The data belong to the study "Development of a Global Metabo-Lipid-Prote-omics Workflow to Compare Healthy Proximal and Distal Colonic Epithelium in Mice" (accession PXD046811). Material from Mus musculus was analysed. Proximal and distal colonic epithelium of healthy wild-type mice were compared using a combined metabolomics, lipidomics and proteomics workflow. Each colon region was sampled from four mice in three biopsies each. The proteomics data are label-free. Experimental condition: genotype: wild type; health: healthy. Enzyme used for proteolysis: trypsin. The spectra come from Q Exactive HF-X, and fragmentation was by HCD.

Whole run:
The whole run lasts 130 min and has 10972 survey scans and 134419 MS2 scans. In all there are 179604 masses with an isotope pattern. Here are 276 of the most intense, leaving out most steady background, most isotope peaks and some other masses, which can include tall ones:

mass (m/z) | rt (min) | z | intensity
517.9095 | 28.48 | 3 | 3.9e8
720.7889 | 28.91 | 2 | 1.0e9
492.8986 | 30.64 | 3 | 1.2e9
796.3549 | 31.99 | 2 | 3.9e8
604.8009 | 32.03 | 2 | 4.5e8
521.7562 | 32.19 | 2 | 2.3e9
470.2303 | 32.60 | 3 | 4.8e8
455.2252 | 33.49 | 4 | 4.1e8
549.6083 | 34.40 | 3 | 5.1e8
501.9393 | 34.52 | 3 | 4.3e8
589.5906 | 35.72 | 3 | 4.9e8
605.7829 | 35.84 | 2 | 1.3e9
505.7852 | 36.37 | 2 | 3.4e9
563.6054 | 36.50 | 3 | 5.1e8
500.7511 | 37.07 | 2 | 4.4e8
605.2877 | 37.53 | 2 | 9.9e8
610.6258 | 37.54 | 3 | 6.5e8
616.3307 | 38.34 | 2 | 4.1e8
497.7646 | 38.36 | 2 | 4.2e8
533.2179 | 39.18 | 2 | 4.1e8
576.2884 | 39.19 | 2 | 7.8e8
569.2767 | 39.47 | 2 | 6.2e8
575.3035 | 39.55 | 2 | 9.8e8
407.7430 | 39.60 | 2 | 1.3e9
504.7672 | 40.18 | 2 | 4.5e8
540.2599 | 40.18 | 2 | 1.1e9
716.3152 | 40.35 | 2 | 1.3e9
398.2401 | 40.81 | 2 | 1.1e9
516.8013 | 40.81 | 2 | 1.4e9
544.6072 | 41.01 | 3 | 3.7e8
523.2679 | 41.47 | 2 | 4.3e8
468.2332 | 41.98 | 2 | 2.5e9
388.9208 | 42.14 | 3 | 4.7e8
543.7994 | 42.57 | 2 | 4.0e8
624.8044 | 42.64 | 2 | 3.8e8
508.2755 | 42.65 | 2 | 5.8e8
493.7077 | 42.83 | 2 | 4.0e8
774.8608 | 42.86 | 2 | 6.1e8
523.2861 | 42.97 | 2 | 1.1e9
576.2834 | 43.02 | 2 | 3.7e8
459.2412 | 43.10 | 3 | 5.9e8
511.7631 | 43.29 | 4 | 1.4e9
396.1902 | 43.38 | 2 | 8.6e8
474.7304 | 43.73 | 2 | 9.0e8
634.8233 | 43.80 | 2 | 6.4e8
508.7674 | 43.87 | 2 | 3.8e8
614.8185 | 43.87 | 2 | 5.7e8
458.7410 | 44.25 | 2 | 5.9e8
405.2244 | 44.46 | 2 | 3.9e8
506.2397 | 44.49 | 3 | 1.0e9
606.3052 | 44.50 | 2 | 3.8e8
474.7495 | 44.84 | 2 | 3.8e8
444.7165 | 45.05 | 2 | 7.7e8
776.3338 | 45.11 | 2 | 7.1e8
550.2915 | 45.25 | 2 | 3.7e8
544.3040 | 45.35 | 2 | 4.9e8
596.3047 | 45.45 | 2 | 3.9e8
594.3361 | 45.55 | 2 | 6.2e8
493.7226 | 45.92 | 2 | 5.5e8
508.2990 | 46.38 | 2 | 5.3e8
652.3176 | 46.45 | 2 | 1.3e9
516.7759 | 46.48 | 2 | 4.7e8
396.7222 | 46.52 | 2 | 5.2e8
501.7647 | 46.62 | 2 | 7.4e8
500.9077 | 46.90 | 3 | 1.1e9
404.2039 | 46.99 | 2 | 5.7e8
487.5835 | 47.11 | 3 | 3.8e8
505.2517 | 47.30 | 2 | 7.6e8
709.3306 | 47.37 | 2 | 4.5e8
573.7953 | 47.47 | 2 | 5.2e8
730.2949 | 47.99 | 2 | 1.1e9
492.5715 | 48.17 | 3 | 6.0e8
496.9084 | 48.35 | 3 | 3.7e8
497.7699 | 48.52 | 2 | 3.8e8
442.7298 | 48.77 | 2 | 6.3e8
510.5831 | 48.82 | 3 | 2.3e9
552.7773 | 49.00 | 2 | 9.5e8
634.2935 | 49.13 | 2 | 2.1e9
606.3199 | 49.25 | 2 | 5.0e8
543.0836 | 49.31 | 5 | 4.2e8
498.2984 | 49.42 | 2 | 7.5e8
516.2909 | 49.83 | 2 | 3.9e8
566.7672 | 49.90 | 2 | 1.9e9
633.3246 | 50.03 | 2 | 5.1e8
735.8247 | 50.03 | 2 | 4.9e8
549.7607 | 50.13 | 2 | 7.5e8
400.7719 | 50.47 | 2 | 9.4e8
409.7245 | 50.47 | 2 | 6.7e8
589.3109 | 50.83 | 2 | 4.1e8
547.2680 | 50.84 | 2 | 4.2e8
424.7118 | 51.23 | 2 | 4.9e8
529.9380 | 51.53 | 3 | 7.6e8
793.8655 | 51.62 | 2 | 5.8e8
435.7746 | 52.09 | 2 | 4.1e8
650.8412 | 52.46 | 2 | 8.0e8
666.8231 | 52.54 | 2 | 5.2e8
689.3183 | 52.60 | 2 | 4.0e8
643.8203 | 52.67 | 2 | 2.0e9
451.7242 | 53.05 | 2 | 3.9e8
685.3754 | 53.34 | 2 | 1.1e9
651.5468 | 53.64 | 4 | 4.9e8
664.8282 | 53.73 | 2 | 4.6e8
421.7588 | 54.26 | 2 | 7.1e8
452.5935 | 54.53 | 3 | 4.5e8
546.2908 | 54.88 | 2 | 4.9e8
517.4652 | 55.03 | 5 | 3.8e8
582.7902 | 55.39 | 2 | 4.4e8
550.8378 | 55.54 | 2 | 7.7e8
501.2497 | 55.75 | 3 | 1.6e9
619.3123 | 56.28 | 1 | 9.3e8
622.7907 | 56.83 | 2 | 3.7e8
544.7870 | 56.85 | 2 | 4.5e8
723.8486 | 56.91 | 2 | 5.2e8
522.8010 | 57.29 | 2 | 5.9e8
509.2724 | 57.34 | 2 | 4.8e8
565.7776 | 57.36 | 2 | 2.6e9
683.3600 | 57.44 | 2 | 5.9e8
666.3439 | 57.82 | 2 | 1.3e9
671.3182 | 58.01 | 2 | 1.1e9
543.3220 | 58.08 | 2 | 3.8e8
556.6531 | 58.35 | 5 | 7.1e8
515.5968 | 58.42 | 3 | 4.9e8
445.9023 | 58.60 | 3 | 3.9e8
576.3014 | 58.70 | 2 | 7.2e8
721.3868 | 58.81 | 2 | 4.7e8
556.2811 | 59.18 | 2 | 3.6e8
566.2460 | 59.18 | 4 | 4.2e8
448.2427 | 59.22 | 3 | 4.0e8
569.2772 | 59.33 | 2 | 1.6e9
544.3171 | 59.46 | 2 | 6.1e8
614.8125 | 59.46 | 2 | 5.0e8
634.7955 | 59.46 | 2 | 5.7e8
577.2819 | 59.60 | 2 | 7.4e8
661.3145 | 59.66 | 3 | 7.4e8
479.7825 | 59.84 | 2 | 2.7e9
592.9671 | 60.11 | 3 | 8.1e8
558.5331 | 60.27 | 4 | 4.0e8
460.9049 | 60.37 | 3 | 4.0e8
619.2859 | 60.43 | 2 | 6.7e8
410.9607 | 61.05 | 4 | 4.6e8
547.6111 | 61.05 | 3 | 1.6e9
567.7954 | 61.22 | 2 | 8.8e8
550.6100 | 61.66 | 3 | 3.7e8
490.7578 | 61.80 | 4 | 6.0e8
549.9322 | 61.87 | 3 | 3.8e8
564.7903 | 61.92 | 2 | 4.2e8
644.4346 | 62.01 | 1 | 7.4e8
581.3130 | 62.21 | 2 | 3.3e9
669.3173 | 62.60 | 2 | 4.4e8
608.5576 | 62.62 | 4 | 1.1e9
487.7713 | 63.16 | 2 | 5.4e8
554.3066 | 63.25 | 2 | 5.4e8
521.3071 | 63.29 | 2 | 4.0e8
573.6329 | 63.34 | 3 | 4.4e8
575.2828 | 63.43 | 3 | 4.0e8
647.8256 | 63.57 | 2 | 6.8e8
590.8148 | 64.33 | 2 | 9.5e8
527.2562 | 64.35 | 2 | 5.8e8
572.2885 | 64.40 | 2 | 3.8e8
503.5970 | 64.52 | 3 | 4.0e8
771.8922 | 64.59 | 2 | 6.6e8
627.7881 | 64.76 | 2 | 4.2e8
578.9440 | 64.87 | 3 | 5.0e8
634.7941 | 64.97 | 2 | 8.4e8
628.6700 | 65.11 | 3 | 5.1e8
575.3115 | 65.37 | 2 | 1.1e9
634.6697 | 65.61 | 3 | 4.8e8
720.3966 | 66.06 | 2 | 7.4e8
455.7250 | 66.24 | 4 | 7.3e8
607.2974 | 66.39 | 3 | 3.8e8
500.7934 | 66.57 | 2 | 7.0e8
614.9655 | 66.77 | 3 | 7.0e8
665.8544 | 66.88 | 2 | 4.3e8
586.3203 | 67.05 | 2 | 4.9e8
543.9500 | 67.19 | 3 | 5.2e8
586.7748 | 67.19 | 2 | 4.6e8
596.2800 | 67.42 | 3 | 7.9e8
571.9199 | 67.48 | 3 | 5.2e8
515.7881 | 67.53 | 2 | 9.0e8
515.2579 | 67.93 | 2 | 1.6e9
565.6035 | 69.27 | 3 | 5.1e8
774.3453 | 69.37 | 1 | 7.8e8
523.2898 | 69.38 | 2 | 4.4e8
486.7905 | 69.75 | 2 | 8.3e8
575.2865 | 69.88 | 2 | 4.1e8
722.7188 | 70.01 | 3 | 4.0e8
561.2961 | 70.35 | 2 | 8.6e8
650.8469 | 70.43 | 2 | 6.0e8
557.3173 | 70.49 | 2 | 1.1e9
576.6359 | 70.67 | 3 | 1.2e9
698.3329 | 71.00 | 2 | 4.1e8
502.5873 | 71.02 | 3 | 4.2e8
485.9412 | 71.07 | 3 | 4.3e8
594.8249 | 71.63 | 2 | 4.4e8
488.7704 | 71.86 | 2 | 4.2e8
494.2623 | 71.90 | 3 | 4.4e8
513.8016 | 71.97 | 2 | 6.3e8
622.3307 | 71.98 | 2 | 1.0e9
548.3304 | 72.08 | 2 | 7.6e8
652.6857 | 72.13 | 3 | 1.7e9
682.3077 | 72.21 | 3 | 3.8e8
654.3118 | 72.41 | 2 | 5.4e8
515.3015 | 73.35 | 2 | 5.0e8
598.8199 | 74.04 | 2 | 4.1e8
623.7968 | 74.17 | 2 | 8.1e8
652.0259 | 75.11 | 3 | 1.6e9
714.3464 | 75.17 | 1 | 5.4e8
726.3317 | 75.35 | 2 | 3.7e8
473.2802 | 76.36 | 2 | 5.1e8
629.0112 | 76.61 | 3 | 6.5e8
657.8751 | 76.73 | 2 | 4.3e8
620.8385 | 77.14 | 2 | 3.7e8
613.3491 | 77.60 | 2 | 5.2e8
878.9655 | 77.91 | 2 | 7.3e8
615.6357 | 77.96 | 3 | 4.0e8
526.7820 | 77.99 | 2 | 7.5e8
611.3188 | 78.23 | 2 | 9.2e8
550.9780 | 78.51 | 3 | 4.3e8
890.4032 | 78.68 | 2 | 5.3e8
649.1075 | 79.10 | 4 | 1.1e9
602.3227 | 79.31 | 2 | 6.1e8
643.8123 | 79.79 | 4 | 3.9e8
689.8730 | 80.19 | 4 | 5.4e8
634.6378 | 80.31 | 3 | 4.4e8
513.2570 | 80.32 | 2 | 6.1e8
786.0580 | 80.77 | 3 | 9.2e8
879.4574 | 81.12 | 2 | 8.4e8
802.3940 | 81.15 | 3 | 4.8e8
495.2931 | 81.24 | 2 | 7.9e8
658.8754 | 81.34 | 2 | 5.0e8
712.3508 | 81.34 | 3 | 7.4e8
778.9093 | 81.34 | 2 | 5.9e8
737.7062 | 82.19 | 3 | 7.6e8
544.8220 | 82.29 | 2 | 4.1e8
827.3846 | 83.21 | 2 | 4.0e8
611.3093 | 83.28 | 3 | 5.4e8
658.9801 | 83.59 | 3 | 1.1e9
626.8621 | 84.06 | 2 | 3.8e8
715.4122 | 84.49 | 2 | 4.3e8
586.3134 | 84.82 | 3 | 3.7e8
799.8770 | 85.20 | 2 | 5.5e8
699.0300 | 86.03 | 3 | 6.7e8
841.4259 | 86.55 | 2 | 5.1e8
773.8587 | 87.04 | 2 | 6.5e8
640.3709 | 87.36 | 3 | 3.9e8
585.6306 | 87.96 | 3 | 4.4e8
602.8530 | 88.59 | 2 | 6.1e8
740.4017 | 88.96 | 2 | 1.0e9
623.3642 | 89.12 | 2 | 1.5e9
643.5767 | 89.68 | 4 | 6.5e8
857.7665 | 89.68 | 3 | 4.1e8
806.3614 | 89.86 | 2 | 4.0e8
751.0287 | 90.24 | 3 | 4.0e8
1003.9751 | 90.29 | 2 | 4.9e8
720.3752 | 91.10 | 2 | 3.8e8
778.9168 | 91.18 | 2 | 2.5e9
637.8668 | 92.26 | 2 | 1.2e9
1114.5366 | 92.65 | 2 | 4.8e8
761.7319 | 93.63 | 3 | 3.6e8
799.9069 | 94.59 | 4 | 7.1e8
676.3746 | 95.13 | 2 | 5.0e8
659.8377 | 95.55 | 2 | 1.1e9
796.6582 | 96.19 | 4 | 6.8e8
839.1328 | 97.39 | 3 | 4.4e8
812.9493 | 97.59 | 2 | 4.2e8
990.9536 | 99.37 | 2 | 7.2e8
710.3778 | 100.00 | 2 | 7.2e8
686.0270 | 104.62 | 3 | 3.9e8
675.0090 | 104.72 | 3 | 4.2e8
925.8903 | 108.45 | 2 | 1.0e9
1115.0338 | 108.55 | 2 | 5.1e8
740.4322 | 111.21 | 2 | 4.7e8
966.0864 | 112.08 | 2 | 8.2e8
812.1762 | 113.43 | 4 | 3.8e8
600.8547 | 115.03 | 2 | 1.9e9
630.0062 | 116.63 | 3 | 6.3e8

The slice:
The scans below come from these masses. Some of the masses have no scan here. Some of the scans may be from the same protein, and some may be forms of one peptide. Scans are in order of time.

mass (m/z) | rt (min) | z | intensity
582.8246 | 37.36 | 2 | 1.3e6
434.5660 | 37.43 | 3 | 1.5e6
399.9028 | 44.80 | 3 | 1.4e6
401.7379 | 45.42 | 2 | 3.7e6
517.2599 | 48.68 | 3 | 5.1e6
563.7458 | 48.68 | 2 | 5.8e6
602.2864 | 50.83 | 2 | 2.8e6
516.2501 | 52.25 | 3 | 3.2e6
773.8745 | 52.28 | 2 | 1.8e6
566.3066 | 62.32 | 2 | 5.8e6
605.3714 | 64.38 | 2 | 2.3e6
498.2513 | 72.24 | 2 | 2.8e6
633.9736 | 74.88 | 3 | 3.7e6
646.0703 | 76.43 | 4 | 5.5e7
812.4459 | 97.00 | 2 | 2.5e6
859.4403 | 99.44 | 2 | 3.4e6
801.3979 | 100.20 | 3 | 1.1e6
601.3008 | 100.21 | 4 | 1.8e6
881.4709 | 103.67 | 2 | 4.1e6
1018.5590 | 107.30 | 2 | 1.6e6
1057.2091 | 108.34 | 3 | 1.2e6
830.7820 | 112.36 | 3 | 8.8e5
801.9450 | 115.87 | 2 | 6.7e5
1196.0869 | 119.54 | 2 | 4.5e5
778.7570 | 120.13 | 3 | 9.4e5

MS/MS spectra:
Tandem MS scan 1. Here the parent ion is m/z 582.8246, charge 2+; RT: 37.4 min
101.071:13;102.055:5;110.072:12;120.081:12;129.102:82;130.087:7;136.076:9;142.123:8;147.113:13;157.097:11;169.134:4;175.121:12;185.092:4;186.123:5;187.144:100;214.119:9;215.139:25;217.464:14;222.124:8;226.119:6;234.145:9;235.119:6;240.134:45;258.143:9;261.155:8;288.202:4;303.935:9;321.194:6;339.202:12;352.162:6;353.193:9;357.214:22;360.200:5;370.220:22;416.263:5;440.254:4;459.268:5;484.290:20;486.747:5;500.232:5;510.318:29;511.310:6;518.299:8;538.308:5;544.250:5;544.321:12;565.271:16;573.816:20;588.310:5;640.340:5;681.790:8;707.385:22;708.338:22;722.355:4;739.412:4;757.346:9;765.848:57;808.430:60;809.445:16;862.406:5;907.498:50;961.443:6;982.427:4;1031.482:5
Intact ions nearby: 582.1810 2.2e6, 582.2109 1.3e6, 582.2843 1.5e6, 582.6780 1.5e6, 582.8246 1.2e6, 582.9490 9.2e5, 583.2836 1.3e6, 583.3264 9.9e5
Fragment assignments:
808.430  y6
907.498  y7
240.134  b2-H2O
357.214  b3
707.385  y5
573.816  precursor-H2O^2+
101.071  Q immonium
339.202  b3-H2O
544.321  y4
175.121  y1
258.143  b2
136.076  Y immonium
518.299  y8^2+
102.055  a1
416.263  y3
440.254  b4-H2O
288.202  y2
Top candidate: EKVTYQQLR
Match probability: 0.99

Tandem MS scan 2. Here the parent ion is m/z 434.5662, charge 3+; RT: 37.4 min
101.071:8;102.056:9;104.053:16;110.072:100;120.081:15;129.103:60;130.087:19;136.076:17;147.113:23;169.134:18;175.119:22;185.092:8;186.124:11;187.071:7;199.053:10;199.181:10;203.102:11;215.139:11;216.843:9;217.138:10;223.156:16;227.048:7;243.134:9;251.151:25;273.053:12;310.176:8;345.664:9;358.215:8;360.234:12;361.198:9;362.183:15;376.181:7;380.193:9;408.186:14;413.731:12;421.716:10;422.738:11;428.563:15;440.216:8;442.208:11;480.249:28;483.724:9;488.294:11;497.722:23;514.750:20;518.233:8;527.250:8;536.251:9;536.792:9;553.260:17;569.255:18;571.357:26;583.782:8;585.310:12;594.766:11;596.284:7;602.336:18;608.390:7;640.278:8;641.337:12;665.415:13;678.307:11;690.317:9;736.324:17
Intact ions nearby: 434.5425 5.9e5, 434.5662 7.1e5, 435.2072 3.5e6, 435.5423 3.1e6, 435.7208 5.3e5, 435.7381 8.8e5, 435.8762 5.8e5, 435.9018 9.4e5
Fragment assignments:
480.249  y8^2+
175.119  y1
602.336  y5
569.255  b5-H2O
428.563  precursor-H2O^3+
585.310  y5-NH3
413.731  y7-H2O^2+
360.234  y3
488.294  y4
422.738  y7^2+
536.792  y9^2+
102.056  E immonium
440.216  b4-H2O
101.071  a1
358.215  y6^2+
Top candidate: QTLDELNQGKR
Match probability: 0.99

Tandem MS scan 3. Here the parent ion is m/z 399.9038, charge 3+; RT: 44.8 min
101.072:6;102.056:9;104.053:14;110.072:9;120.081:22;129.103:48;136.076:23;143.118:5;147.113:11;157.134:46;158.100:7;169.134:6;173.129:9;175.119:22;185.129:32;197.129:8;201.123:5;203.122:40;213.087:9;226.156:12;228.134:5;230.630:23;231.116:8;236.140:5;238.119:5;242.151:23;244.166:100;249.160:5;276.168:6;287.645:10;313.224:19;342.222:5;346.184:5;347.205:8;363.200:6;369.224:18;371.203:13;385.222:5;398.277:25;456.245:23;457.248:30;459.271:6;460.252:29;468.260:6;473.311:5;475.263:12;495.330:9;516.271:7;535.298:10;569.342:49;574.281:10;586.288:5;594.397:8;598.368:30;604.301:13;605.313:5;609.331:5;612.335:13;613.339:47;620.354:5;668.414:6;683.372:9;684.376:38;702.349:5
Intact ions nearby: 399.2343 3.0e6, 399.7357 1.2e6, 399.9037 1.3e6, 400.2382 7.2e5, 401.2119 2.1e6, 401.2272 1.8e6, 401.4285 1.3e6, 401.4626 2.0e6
Fragment assignments:
457.248  y4-H2O
398.277  b4
175.119  y1
604.301  y5
475.263  y4
535.298  y10^2+
102.056  E immonium
495.330  b5
594.397  b6
347.205  y3
276.168  y2
101.072  Q immonium
586.288  y5-H2O
Top candidate: KGLVPVEQATR
Match probability: 0.90
Probable co-eluting peptide: LAGVPDPK (2+), giving y1 147.113, b2 185.129, b3 242.151, y2 244.166, y4 456.245, y6 612.335, y7 683.372

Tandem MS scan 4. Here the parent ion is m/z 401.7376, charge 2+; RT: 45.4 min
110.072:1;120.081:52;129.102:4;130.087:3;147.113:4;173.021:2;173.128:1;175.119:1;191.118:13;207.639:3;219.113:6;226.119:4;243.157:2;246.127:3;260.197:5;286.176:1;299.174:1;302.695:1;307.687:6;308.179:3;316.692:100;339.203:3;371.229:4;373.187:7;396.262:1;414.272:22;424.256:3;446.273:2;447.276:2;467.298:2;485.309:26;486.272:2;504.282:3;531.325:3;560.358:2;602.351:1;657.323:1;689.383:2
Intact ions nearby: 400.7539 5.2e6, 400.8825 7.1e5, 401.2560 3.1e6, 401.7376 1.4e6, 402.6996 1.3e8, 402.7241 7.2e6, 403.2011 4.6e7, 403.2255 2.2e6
Fragment assignments:
147.113  y1
129.102  y1-H2O
130.087  y1-NH3
689.383  y7
602.351  y6
173.128  a2
Top candidate: LSVEGAVK
Match probability: 0.85

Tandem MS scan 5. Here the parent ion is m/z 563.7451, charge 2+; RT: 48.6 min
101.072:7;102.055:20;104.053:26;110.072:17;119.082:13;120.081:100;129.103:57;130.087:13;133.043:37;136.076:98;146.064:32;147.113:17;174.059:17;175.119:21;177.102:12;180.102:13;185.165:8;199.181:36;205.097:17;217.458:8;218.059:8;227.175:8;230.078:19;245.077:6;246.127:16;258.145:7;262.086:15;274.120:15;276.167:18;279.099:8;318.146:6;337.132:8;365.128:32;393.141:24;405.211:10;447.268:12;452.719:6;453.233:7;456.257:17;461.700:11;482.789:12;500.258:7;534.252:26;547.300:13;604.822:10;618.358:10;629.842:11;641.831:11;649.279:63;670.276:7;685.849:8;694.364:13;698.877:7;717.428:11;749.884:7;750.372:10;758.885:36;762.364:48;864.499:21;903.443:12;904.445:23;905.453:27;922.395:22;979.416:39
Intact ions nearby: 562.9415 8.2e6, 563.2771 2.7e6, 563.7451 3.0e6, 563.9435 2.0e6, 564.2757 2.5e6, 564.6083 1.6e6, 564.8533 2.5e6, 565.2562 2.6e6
Fragment assignments:
120.081  F immonium
649.279  y5
762.364  y6
979.416  y8
133.043  C(cam) immonium
365.128  b3
534.252  y4
922.395  y7
175.119  y1
102.055  E immonium
276.167  y2
205.097  b2
177.102  a2
461.700  y7^2+
405.211  y3
337.132  a3
Top candidate: FGC(+57.02)LDEETR
Match probability: 0.99

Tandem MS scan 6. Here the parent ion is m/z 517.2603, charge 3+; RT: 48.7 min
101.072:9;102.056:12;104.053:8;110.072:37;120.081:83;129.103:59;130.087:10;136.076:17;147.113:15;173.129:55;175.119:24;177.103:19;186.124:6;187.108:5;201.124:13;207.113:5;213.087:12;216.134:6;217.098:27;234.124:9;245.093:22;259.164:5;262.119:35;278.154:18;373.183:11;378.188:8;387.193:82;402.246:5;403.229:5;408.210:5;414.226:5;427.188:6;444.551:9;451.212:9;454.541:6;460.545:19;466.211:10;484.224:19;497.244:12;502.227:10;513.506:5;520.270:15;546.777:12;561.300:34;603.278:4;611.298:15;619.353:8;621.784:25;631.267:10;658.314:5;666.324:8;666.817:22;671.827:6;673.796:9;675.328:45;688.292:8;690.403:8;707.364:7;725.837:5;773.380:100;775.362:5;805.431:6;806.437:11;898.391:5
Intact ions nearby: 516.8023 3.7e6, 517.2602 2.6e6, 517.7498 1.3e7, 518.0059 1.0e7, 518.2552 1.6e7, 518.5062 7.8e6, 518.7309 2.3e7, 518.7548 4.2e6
Fragment assignments:
173.129  a2
675.328  y11^2+
175.119  y1
666.817  y11-NH3^2+
611.298  y10^2+
201.124  b2
546.777  y9^2+
102.056  E immonium
497.244  y8^2+
101.072  Q immonium
666.324  y11-H2O^2+
104.053  M immonium
259.164  y4^2+
Top candidate: TVQEVTEMDSVRR
Match probability: 0.99

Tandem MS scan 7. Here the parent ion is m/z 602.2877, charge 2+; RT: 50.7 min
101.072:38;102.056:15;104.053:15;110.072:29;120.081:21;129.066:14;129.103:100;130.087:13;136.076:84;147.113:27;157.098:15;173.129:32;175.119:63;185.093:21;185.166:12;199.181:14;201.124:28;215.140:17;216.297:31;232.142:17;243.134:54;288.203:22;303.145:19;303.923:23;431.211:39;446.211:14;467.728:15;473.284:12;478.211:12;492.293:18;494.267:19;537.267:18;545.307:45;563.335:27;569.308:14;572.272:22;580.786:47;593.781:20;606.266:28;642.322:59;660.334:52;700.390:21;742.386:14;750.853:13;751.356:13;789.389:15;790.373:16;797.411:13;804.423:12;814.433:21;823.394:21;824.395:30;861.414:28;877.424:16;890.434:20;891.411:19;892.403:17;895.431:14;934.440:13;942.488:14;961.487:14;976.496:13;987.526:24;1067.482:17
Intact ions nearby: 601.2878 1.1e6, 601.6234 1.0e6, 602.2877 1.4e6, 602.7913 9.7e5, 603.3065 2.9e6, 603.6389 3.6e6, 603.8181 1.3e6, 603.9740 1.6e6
Fragment assignments:
175.119  y1
642.322  y6
185.093  b2
120.081  F immonium
890.434  y8
593.781  precursor-NH3^2+
232.142  y2
102.056  E immonium
157.098  a2
789.389  y7
Top candidate: SPETFPTPDGR
Match probability: 0.99

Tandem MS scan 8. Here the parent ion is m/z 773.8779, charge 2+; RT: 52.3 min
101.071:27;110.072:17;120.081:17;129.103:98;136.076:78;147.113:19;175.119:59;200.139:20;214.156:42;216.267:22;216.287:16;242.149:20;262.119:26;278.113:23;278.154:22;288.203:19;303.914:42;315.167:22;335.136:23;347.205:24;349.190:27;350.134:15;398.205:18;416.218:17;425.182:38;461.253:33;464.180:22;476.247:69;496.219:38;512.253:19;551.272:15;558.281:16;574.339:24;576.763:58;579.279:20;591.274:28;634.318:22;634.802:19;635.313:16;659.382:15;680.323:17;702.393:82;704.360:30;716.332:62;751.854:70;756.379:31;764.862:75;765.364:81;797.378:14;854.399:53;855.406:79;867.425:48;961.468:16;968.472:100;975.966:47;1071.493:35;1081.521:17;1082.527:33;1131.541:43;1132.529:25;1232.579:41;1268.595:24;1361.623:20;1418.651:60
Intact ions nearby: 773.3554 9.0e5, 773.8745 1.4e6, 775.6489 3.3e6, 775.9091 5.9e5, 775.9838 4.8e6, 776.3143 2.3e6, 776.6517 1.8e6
Fragment assignments:
968.472  y8
765.364  precursor-NH3^2+
136.076  Y immonium
764.862  precursor-H2O^2+
476.247  y4
1418.651  y12
175.119  y1
867.425  y7
1131.541  y9
1232.579  y10
1071.493  b9
704.360  y6
591.274  y5
347.205  y3
315.167  b3
1361.623  y11
579.279  b5
398.205  b4-H2O
680.323  b6
416.218  b4
Top candidate: KGETYTYIDEATR
Match probability: 0.99

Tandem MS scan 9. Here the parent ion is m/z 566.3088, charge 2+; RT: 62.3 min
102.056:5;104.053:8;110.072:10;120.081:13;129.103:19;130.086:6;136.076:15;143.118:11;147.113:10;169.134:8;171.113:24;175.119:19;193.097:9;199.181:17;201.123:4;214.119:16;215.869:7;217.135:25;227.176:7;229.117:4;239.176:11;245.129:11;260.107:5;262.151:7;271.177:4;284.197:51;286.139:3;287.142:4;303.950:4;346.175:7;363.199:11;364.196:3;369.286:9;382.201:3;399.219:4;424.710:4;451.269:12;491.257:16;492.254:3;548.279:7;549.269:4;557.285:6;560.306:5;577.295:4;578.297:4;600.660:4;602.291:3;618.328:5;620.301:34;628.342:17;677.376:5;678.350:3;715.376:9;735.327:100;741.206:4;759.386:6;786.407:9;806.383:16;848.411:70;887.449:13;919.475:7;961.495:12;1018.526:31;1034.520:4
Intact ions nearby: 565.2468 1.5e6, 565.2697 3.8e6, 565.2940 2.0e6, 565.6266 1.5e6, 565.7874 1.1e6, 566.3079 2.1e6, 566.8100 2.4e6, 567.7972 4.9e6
Fragment assignments:
735.327  y6
848.411  y7
284.197  b3
620.301  y5
1018.526  y9
171.113  b2
175.119  y1
199.181  internal LL-CO
491.257  y4
961.495  y8
143.118  a2
363.199  y3
227.176  internal LL
262.151  y2
346.175  y3-NH3
102.056  E immonium
229.117  internal LD
424.710  y7^2+
201.123  internal LD-CO
602.291  y5-H2O
Top candidate: LGLLDEQTSR
Match probability: 0.90

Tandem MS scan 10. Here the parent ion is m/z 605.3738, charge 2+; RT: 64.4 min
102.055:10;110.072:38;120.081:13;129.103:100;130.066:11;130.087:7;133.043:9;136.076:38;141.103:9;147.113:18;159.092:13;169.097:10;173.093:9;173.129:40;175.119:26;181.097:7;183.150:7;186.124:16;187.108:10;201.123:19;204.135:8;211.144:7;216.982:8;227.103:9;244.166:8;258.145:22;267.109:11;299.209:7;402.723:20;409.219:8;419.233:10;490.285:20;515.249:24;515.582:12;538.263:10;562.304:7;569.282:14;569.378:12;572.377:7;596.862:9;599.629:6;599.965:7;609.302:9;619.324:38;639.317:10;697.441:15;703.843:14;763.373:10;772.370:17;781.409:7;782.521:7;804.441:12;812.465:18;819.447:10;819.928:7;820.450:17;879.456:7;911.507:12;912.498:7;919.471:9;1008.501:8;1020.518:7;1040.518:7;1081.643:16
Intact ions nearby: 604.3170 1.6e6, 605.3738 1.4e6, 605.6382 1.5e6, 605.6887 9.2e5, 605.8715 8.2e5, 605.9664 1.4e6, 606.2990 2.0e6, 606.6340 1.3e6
Fragment assignments:
175.119  y1
812.465  y7
186.124  b2
1081.643  y10
697.441  y6
569.378  y5
169.097  b2-NH3
596.862  precursor-NH3^2+
299.209  b3
Top candidate: KGLVDQPLALR
Match probability: 0.90

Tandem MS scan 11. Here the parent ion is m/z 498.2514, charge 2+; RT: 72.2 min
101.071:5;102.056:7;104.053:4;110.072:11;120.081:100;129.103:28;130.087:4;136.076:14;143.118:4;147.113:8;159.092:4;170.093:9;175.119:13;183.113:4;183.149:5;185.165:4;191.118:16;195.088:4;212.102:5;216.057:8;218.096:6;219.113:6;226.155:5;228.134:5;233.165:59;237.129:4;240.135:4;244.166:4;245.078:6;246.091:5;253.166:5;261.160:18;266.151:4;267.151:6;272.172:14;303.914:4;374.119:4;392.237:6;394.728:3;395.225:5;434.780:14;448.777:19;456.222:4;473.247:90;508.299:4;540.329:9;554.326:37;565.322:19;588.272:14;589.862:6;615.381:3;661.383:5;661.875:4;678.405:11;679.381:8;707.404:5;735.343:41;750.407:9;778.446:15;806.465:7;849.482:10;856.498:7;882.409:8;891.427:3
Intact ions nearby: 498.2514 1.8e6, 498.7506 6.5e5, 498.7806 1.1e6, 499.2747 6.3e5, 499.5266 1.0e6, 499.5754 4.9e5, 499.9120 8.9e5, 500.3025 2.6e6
Fragment assignments:
120.081  F immonium
473.247  y4
233.165  a2
735.343  y6
261.160  b2
588.272  y5
175.119  y1
882.409  y7
212.102  internal PN
237.129  y4^2+
456.222  y4-NH3
Top candidate: LFFDPNSR
Match probability: 0.99

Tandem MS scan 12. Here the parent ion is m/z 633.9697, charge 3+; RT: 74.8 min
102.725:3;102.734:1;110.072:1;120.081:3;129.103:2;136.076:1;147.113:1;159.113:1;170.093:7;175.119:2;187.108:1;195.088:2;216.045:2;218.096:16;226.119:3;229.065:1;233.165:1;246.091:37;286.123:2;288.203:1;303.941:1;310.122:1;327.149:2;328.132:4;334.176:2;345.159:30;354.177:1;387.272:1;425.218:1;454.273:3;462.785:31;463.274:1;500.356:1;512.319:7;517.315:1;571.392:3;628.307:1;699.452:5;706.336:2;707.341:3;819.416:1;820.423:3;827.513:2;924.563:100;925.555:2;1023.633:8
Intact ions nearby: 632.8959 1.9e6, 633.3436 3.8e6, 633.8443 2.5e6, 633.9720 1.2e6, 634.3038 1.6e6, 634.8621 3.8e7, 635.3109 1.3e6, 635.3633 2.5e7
Fragment assignments:
195.088  b2
129.103  y1-H2O
147.113  y1
136.076  Y immonium
628.307  precursor-NH3^3+
110.072  H immonium
Top candidate: GHTSYAQLLEHC(+57.02)LQDK
Match probability: 0.60
Probable co-eluting peptide: NMVPQQALVIR (2+), giving y1 175.119, b2 246.091, y2 288.203, b3 345.159, y3 387.272, y4 500.356, y5 571.392, y6 699.452, y7 827.513, y8 924.563, y9 1023.633

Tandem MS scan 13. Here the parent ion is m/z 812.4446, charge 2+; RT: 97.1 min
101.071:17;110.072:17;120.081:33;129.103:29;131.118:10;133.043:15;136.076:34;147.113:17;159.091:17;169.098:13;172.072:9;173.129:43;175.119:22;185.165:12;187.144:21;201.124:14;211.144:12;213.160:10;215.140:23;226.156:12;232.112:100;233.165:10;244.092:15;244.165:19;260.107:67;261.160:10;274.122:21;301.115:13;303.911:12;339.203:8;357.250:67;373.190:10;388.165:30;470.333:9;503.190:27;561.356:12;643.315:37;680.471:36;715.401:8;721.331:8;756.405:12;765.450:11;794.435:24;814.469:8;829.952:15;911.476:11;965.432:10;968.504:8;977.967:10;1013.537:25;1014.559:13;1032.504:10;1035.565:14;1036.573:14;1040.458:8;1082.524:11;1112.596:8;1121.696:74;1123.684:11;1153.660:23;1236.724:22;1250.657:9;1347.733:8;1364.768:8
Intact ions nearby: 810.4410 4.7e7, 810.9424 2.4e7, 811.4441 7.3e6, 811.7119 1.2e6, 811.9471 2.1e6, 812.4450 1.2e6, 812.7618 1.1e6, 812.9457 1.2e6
Fragment assignments:
232.112  a2
1121.696  y11
260.107  b2
357.250  y3
680.471  y6
388.165  b3
129.103  y1-H2O
503.190  b4
1236.724  y12
101.071  Q immonium
147.113  y1
133.043  a1
561.356  y11^2+
470.333  y4
1364.768  y13
Top candidate: C(+57.02)VQDPSSGLPLLPLK
Match probability: 0.98

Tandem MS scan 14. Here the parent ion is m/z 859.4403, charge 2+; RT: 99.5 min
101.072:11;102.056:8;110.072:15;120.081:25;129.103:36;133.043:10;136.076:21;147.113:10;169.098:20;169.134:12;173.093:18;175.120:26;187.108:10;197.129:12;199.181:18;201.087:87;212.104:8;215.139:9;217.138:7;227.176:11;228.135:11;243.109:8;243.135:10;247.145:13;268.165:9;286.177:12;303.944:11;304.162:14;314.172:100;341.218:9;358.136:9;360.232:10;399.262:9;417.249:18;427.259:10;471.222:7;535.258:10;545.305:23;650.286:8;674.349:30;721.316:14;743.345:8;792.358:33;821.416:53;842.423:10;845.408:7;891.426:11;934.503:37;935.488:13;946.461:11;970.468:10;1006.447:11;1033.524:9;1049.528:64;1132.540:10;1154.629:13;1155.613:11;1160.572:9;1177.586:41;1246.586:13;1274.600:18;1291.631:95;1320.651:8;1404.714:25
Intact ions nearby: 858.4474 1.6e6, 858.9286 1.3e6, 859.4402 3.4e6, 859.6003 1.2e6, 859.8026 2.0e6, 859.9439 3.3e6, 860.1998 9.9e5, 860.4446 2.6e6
Fragment assignments:
314.172  b3
1291.631  y10
201.087  b2
1049.528  y8
821.416  y6
1177.586  y9
934.503  y7
674.349  y5
175.120  y1
1404.714  y11
120.081  F immonium
545.305  y4
199.181  internal II-CO
417.249  y3
173.093  a2
1274.600  y10-NH3
304.162  y2
286.177  a3
228.135  internal IN
227.176  internal II
101.072  Q immonium
427.259  b4
243.135  internal EI
1160.572  y9-NH3
358.136  internal NQD
399.262  a4
341.218  internal IIN
215.139  internal EI-CO
102.056  E immonium
243.109  internal NQ
471.222  internal INQD
Top candidate: AEIINQDLFEQLER
Match probability: 0.99
Probable co-eluting peptide: MIKPFFHSLC(+57.02)DKYSNVVFLEVDVDDC(+57.02)QDVAADC(+57.02)EVK (5+), giving y1 147.113, y4 535.258, y5 650.286, y6 721.316, y7 792.358, y8 891.426, y9 1006.447

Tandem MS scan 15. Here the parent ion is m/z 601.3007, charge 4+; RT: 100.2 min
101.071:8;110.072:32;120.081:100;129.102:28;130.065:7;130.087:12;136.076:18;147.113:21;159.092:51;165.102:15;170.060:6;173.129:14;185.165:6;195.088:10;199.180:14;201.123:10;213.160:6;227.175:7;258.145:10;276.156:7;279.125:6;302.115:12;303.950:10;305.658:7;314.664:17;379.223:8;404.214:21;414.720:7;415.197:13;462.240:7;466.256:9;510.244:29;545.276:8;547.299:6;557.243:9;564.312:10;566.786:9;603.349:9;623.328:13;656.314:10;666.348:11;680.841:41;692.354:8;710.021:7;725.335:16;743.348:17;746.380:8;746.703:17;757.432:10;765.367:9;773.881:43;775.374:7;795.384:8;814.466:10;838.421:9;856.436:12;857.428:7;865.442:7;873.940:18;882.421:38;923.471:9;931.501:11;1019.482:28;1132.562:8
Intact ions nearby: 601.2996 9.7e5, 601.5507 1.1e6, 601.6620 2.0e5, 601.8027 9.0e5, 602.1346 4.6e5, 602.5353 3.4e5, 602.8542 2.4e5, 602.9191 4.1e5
Fragment assignments:
120.081  F immonium
159.092  W immonium
773.881  y13^2+
680.841  y12^2+
882.421  y8
110.072  H immonium
510.244  y9^2+
129.102  y1-H2O
1019.482  y9
404.214  y4
147.113  y1
873.940  y15^2+
136.076  Y immonium
743.348  b7
725.335  b7-H2O
173.129  internal SL-CO
623.328  y11^2+
415.197  internal LWD
856.436  b8
302.115  internal WD
130.087  y1-NH3
666.348  y6
195.088  internal GH
201.123  internal SL
656.314  b6
258.145  y2-H2O
557.243  b5
765.367  y13-NH3^2+
923.471  y16^2+
838.421  b8-H2O
566.786  y10^2+
795.384  y7
1132.562  y10
692.354  b12^2+
101.071  Q immonium
276.156  y2
279.125  b5^2+
Top candidate: FQGHSVSLWDLLHSEYVGAEK
Match probability: 0.99
Probable co-eluting peptide: LLGNM(+15.99)IVIVLGHHLGKDFTPAAQAAFQK (5+), giving b2 227.175, b5 545.276, y5 564.312, b7 757.432, y9 931.501

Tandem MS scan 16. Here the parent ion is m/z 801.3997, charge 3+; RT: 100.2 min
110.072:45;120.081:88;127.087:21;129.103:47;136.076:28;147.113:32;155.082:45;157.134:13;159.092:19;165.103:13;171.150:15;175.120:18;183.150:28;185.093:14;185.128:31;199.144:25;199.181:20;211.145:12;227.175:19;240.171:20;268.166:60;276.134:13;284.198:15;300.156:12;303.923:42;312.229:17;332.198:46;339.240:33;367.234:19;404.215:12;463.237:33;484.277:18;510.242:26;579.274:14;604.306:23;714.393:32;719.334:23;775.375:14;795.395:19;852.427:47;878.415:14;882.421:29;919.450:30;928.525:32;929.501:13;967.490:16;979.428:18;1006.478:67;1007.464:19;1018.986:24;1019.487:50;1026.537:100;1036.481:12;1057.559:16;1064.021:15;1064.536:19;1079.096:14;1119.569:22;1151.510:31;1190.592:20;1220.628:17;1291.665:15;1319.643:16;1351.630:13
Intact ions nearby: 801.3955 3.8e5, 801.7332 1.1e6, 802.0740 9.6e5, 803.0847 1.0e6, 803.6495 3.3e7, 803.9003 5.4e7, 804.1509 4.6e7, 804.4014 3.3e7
The same neutral mass as scan 15, in a different charge state and at about the same time. The peaks in common include that scan's y1, y4, y7, y8, y9 and y9^2+.
Fragment assignments:
120.081  F immonium
1019.487  y9
129.103  y1-H2O
110.072  H immonium
147.113  y1
882.421  y8
136.076  Y immonium
510.242  y9^2+
159.092  W immonium
795.395  y7
1064.021  b19^2+
579.274  b10^2+
276.134  b2
404.215  y4
Top candidate: FQGHSVSLWDLLHSEYVGAEK
Match probability: 0.90
Probable co-eluting peptide: AIFMIPTNPPPTFR (2+), giving y1 175.120, b2 185.128, b3 332.198, b4 463.237, y6 714.393, y9 1026.537

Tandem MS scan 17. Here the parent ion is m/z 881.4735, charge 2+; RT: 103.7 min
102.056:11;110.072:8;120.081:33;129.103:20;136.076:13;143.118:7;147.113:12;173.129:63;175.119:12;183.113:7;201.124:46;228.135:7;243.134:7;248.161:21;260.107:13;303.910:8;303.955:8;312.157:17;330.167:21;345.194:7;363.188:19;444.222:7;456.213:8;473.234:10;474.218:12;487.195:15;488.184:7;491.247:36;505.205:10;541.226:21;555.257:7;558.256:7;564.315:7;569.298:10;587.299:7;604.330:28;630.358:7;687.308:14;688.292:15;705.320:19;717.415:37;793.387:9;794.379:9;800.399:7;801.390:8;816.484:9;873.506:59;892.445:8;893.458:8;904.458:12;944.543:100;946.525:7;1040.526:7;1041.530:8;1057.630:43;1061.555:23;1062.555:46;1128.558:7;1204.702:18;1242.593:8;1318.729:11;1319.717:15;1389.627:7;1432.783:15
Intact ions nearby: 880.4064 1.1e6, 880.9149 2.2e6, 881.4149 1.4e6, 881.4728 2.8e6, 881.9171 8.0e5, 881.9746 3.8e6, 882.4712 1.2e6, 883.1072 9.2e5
Fragment assignments:
944.543  y9
173.129  a2
873.506  y8
201.124  b2
1057.630  y10
717.415  y6
491.247  y4
120.081  F immonium
604.330  y5
248.161  y2
541.226  b6-NH3
330.167  b3
129.103  y1-H2O
705.320  b7
363.188  y3
1204.702  y11
312.157  b3-H2O
688.292  b7-NH3
1432.783  y14
687.308  b7-H2O
474.218  y4-NH3
147.113  y1
1318.729  y12
102.056  E immonium
473.234  y4-H2O
816.484  y7
558.256  b6
228.135  internal AGV
183.113  b2-H2O
243.134  internal LE
587.299  y5-NH3
800.399  b8-H2O
Top candidate: SLEGGNFIAGVLIQDTK
Match probability: 0.99

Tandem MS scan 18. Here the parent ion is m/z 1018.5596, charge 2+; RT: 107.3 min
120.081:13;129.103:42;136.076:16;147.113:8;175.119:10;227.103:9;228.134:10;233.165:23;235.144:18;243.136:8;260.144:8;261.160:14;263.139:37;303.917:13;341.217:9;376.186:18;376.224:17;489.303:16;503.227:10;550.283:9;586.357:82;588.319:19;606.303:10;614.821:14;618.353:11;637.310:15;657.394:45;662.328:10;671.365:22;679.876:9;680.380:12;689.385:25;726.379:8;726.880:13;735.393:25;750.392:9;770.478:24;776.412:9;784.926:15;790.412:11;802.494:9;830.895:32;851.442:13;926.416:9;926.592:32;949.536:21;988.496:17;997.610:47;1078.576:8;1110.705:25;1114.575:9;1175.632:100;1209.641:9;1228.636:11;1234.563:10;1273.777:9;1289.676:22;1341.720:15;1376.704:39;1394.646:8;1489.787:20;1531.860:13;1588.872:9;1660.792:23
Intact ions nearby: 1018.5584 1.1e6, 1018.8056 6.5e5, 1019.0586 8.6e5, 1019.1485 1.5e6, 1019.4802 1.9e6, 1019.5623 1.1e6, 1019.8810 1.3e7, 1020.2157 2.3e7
Fragment assignments:
586.357  y5
997.610  y10
657.394  y6
129.103  y1-H2O
263.139  b2
770.478  y7
235.144  a2
376.224  b3
136.076  Y immonium
489.303  y4
1531.860  y15
228.134  internal AGV
341.217  internal IAGV
147.113  y1
Top candidate: VYLEGSNYIAGVIAPLTQK
Match probability: 0.99

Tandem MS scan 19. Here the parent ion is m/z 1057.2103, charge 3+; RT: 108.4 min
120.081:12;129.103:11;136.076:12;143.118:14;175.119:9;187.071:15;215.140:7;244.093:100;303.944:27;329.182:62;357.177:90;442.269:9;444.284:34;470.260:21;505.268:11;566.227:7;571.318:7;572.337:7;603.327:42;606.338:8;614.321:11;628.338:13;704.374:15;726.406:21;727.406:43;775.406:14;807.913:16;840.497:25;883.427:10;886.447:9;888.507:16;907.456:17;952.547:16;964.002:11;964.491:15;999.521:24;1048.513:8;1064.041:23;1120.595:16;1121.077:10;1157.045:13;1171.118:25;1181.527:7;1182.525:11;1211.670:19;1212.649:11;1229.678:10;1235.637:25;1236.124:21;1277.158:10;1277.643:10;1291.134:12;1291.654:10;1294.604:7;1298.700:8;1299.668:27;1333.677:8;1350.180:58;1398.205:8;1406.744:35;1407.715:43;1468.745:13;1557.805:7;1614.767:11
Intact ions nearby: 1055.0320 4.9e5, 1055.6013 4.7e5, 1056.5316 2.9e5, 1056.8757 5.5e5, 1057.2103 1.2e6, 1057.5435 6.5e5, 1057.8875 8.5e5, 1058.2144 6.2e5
Fragment assignments:
244.093  b3
357.177  b4
329.182  a4
1350.180  y25^2+
1406.744  y26^2+
444.284  y4
1299.668  y24^2+
1235.637  y23^2+
1171.118  y22^2+
999.521  y19^2+
1064.041  y20^2+
470.260  b5
1211.670  y11
907.456  y17^2+
1120.595  y21^2+
807.913  y15^2+
187.071  b2
1291.134  y24-NH3^2+
964.002  y18^2+
129.103  y1-H2O
442.269  a5
606.338  y11^2+
1398.205  y26-NH3^2+
1298.700  y12
571.318  b6
215.140  internal IT
1557.805  y14
572.337  y5
Top candidate: DAGIITQETLEALAQGMQSPDEVAKQPTVK with an M+1 precursor
Match probability: 0.99

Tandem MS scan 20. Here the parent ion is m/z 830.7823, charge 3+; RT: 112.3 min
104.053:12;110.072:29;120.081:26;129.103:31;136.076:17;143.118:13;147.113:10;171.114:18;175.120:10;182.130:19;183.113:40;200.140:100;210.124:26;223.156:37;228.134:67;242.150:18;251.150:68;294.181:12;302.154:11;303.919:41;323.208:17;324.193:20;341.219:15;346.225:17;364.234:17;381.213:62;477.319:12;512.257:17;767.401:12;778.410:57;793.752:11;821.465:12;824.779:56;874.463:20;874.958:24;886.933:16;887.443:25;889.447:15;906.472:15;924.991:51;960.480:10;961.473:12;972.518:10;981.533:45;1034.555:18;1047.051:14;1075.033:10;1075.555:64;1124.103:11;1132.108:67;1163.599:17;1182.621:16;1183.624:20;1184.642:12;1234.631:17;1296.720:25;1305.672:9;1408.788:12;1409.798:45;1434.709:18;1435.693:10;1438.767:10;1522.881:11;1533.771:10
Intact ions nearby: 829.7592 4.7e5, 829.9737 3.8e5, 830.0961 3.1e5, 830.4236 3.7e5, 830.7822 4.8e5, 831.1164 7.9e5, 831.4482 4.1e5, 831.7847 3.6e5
Fragment assignments:
200.140  a2
1132.108  y21^2+
228.134  b2
1075.555  y20^2+
381.213  b4-NH3
778.410  y7
824.779  precursor-H2O^3+
924.991  y17^2+
981.533  y18^2+
129.103  y1-H2O
120.081  F immonium
210.124  b2-H2O
874.958  y16^2+ isotope
874.463  y16^2+
324.193  b3-NH3
1034.555  y9
171.114  internal IG
1434.709  y13
1234.631  y11
1163.599  y10
323.208  b3-H2O
512.257  b5-NH3
889.447  y8-NH3
906.472  y8
341.219  b3
1047.051  y19^2+
143.118  internal IG-CO
104.053  M immonium
767.401  y14^2+
294.181  y2
302.154  internal IGM
1438.767  b14-H2O
147.113  y1
1533.771  y14
972.518  y18-H2O^2+
1305.672  y12
Top candidate: QVIGMLTTLVEAAEKQPSQATFK
Match probability: 0.99
Probable co-eluting peptide: HLLLSNTFLQFLGR (2+), giving y1 175.120, b2 251.150, b3 364.234, b4 477.319, y10 1182.621, y12 1408.788

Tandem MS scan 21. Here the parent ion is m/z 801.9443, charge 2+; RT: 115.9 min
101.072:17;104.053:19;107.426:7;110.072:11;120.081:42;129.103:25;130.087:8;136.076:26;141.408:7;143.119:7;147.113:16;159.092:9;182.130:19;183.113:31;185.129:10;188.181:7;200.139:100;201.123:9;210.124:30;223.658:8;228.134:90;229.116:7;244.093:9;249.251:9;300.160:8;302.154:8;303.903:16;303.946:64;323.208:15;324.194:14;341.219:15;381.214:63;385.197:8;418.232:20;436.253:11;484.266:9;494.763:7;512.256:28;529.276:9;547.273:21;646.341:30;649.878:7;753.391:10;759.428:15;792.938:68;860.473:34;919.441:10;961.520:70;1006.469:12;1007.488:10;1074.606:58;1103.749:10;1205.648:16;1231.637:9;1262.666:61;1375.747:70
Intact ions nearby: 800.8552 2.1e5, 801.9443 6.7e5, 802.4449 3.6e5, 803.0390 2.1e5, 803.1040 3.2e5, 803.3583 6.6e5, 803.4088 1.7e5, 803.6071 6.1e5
Relative to scan 20, the neutral mass is about 887.45 Da lighter. Recurring here: scan 20's b2, b3 and y1. Moved by the same mass: scan 20's y12 to 418.232 (y4 here).
Fragment assignments:
200.139  a2
228.134  b2
961.520  y9
1375.747  y13
792.938  precursor-H2O^2+
381.214  b4-NH3
1262.666  y12
1074.606  y10
860.473  y8
210.124  b2-H2O
646.341  y6
512.256  b5-NH3
129.103  y1-H2O
547.273  y5
418.232  y4
104.053  M immonium
101.072  a1
147.113  y1
1205.648  y11
323.208  b3-H2O
341.219  b3
759.428  y7
324.194  b3-NH3
201.123  internal VE-CO
529.276  b5
302.154  internal IGM
130.087  y1-NH3
229.116  internal VE
Top candidate: QVIGMLTTLVEAAEK
Match probability: 0.99

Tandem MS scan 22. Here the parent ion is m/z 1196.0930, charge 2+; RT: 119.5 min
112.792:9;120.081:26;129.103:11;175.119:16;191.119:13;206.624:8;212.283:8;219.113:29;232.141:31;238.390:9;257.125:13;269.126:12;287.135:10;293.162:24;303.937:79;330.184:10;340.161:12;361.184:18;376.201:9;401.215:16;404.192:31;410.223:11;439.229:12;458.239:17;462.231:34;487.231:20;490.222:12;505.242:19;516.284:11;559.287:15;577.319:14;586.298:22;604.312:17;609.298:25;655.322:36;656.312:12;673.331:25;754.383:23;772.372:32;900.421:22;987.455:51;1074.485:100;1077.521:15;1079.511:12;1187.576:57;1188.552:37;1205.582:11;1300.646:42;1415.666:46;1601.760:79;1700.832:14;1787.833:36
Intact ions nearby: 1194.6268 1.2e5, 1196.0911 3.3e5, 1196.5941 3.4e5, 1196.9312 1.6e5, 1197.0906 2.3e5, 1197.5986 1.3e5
Fragment assignments:
1074.485  y9
1601.760  y13
1187.576  y10
987.455  y8
1415.666  y12
1300.646  y11
462.231  y4
772.372  y6
232.141  y2
404.192  b4
219.113  b2
120.081  F immonium
609.298  y5
673.331  b7-H2O
586.298  b6-H2O
900.421  y7
487.231  b5-H2O
505.242  b5
361.184  y3
604.312  b6
175.119  y1
1700.832  y14
191.119  a2
257.125  internal AGQ
269.126  internal GQT-H2O
287.135  internal GQT
376.201  a4
Top candidate: FAGQTVSVWDLLSSQYFTEGR
Match probability: 0.90

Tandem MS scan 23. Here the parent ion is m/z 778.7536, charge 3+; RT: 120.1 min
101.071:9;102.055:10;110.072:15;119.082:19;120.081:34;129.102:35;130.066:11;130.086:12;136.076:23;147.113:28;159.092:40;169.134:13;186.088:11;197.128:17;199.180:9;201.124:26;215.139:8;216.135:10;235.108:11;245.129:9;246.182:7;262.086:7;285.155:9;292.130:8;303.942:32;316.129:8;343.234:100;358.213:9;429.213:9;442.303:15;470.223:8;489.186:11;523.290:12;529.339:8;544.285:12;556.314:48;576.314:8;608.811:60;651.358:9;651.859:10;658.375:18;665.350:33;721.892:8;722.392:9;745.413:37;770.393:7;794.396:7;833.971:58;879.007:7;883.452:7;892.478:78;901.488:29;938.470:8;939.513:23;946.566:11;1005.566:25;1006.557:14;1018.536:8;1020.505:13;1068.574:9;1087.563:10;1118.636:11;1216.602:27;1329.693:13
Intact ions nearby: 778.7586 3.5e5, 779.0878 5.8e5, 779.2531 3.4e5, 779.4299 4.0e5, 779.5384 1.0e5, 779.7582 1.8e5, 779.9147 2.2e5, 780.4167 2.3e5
Fragment assignments:
343.234  y3
892.478  y8
608.811  b10^2+
159.092  W immonium
745.413  y7
129.102  y1-H2O
120.081  F immonium
665.350  b11^2+
901.488  b8
147.113  y1
1216.602  b10
201.124  internal SL
1005.566  y9
136.076  Y immonium
658.375  y6
197.128  internal PV
442.303  y4
169.134  internal PV-CO
1329.693  b11
130.086  y1-NH3
544.285  b9^2+
235.108  internal FS
186.088  internal QG
1118.636  y10
1087.563  b9
102.055  E immonium
101.071  Q immonium
722.392  b12^2+ isotope
429.213  internal LWE
529.339  y5
292.130  b2
938.470  b16-NH3^2+
316.129  internal WE
721.892  b12^2+
246.182  y2
770.393  b7-H2O
Top candidate: YQGRPVSLWELLFSESVPVK
Match probability: 0.99

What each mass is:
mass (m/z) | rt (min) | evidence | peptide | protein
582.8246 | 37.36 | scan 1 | EKVTYQQLR | Eppk1
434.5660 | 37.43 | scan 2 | QTLDELNQGKR | Eppk1
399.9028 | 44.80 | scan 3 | KGLVPVEQATR | Eppk1
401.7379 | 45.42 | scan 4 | LSVEGAVK | Eppk1
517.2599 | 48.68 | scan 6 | TVQEVTEMDSVRR | Eppk1
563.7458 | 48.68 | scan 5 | FGC(+57.02)LDEETR | Eppk1
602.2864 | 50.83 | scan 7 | SPETFPTPDGR | Eppk1
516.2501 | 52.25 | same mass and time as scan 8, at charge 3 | KGETYTYIDEATR | Eppk1
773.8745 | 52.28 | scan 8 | KGETYTYIDEATR | Eppk1
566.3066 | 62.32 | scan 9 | LGLLDEQTSR | Eppk1
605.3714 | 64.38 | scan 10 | KGLVDQPLALR | Eppk1
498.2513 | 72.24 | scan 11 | LFFDPNSR | Eppk1
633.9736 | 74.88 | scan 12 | GHTSYAQLLEHC(+57.02)LQDK (uncertain) | Eppk1, if the peptide is right
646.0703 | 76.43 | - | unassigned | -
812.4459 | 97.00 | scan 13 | C(+57.02)VQDPSSGLPLLPLK | Eppk1
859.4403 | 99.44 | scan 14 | AEIINQDLFEQLER | Eppk1
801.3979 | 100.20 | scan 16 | FQGHSVSLWDLLHSEYVGAEK | Eppk1
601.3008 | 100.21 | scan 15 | FQGHSVSLWDLLHSEYVGAEK | Eppk1
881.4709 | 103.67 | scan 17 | SLEGGNFIAGVLIQDTK | Eppk1
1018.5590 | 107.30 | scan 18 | VYLEGSNYIAGVIAPLTQK | Eppk1
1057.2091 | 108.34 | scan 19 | DAGIITQETLEALAQGMQSPDEVAKQPTVK with an M+1 precursor | Eppk1
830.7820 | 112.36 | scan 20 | QVIGMLTTLVEAAEKQPSQATFK | Eppk1
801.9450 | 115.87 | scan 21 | QVIGMLTTLVEAAEK | Eppk1
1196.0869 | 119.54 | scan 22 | FAGQTVSVWDLLSSQYFTEGR | Eppk1
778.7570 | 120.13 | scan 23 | YQGRPVSLWELLFSESVPVK | Eppk1

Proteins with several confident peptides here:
- Scans 1, 2, 3, 4, 5, 6, 7, 8, 9, 10, 11, 13, 14, 15, 16, 17, 18, 19, 20, 21, 22 and 23: 21 peptides of Epiplakin (Eppk1, Q8R0W0). These scans cover residues 225-239, 390-400, 428-436, 511-530, 583-596, 1036-1046, 1088-1098, 1218-1247, 1306-1313, 1390-1399, 1410-1426, 1470-1490, 1508-1530, 1550-1590, 1770-1782, 1797-1817 and 1899-1917 of its 6548 residues. Scan 12 may belong here too.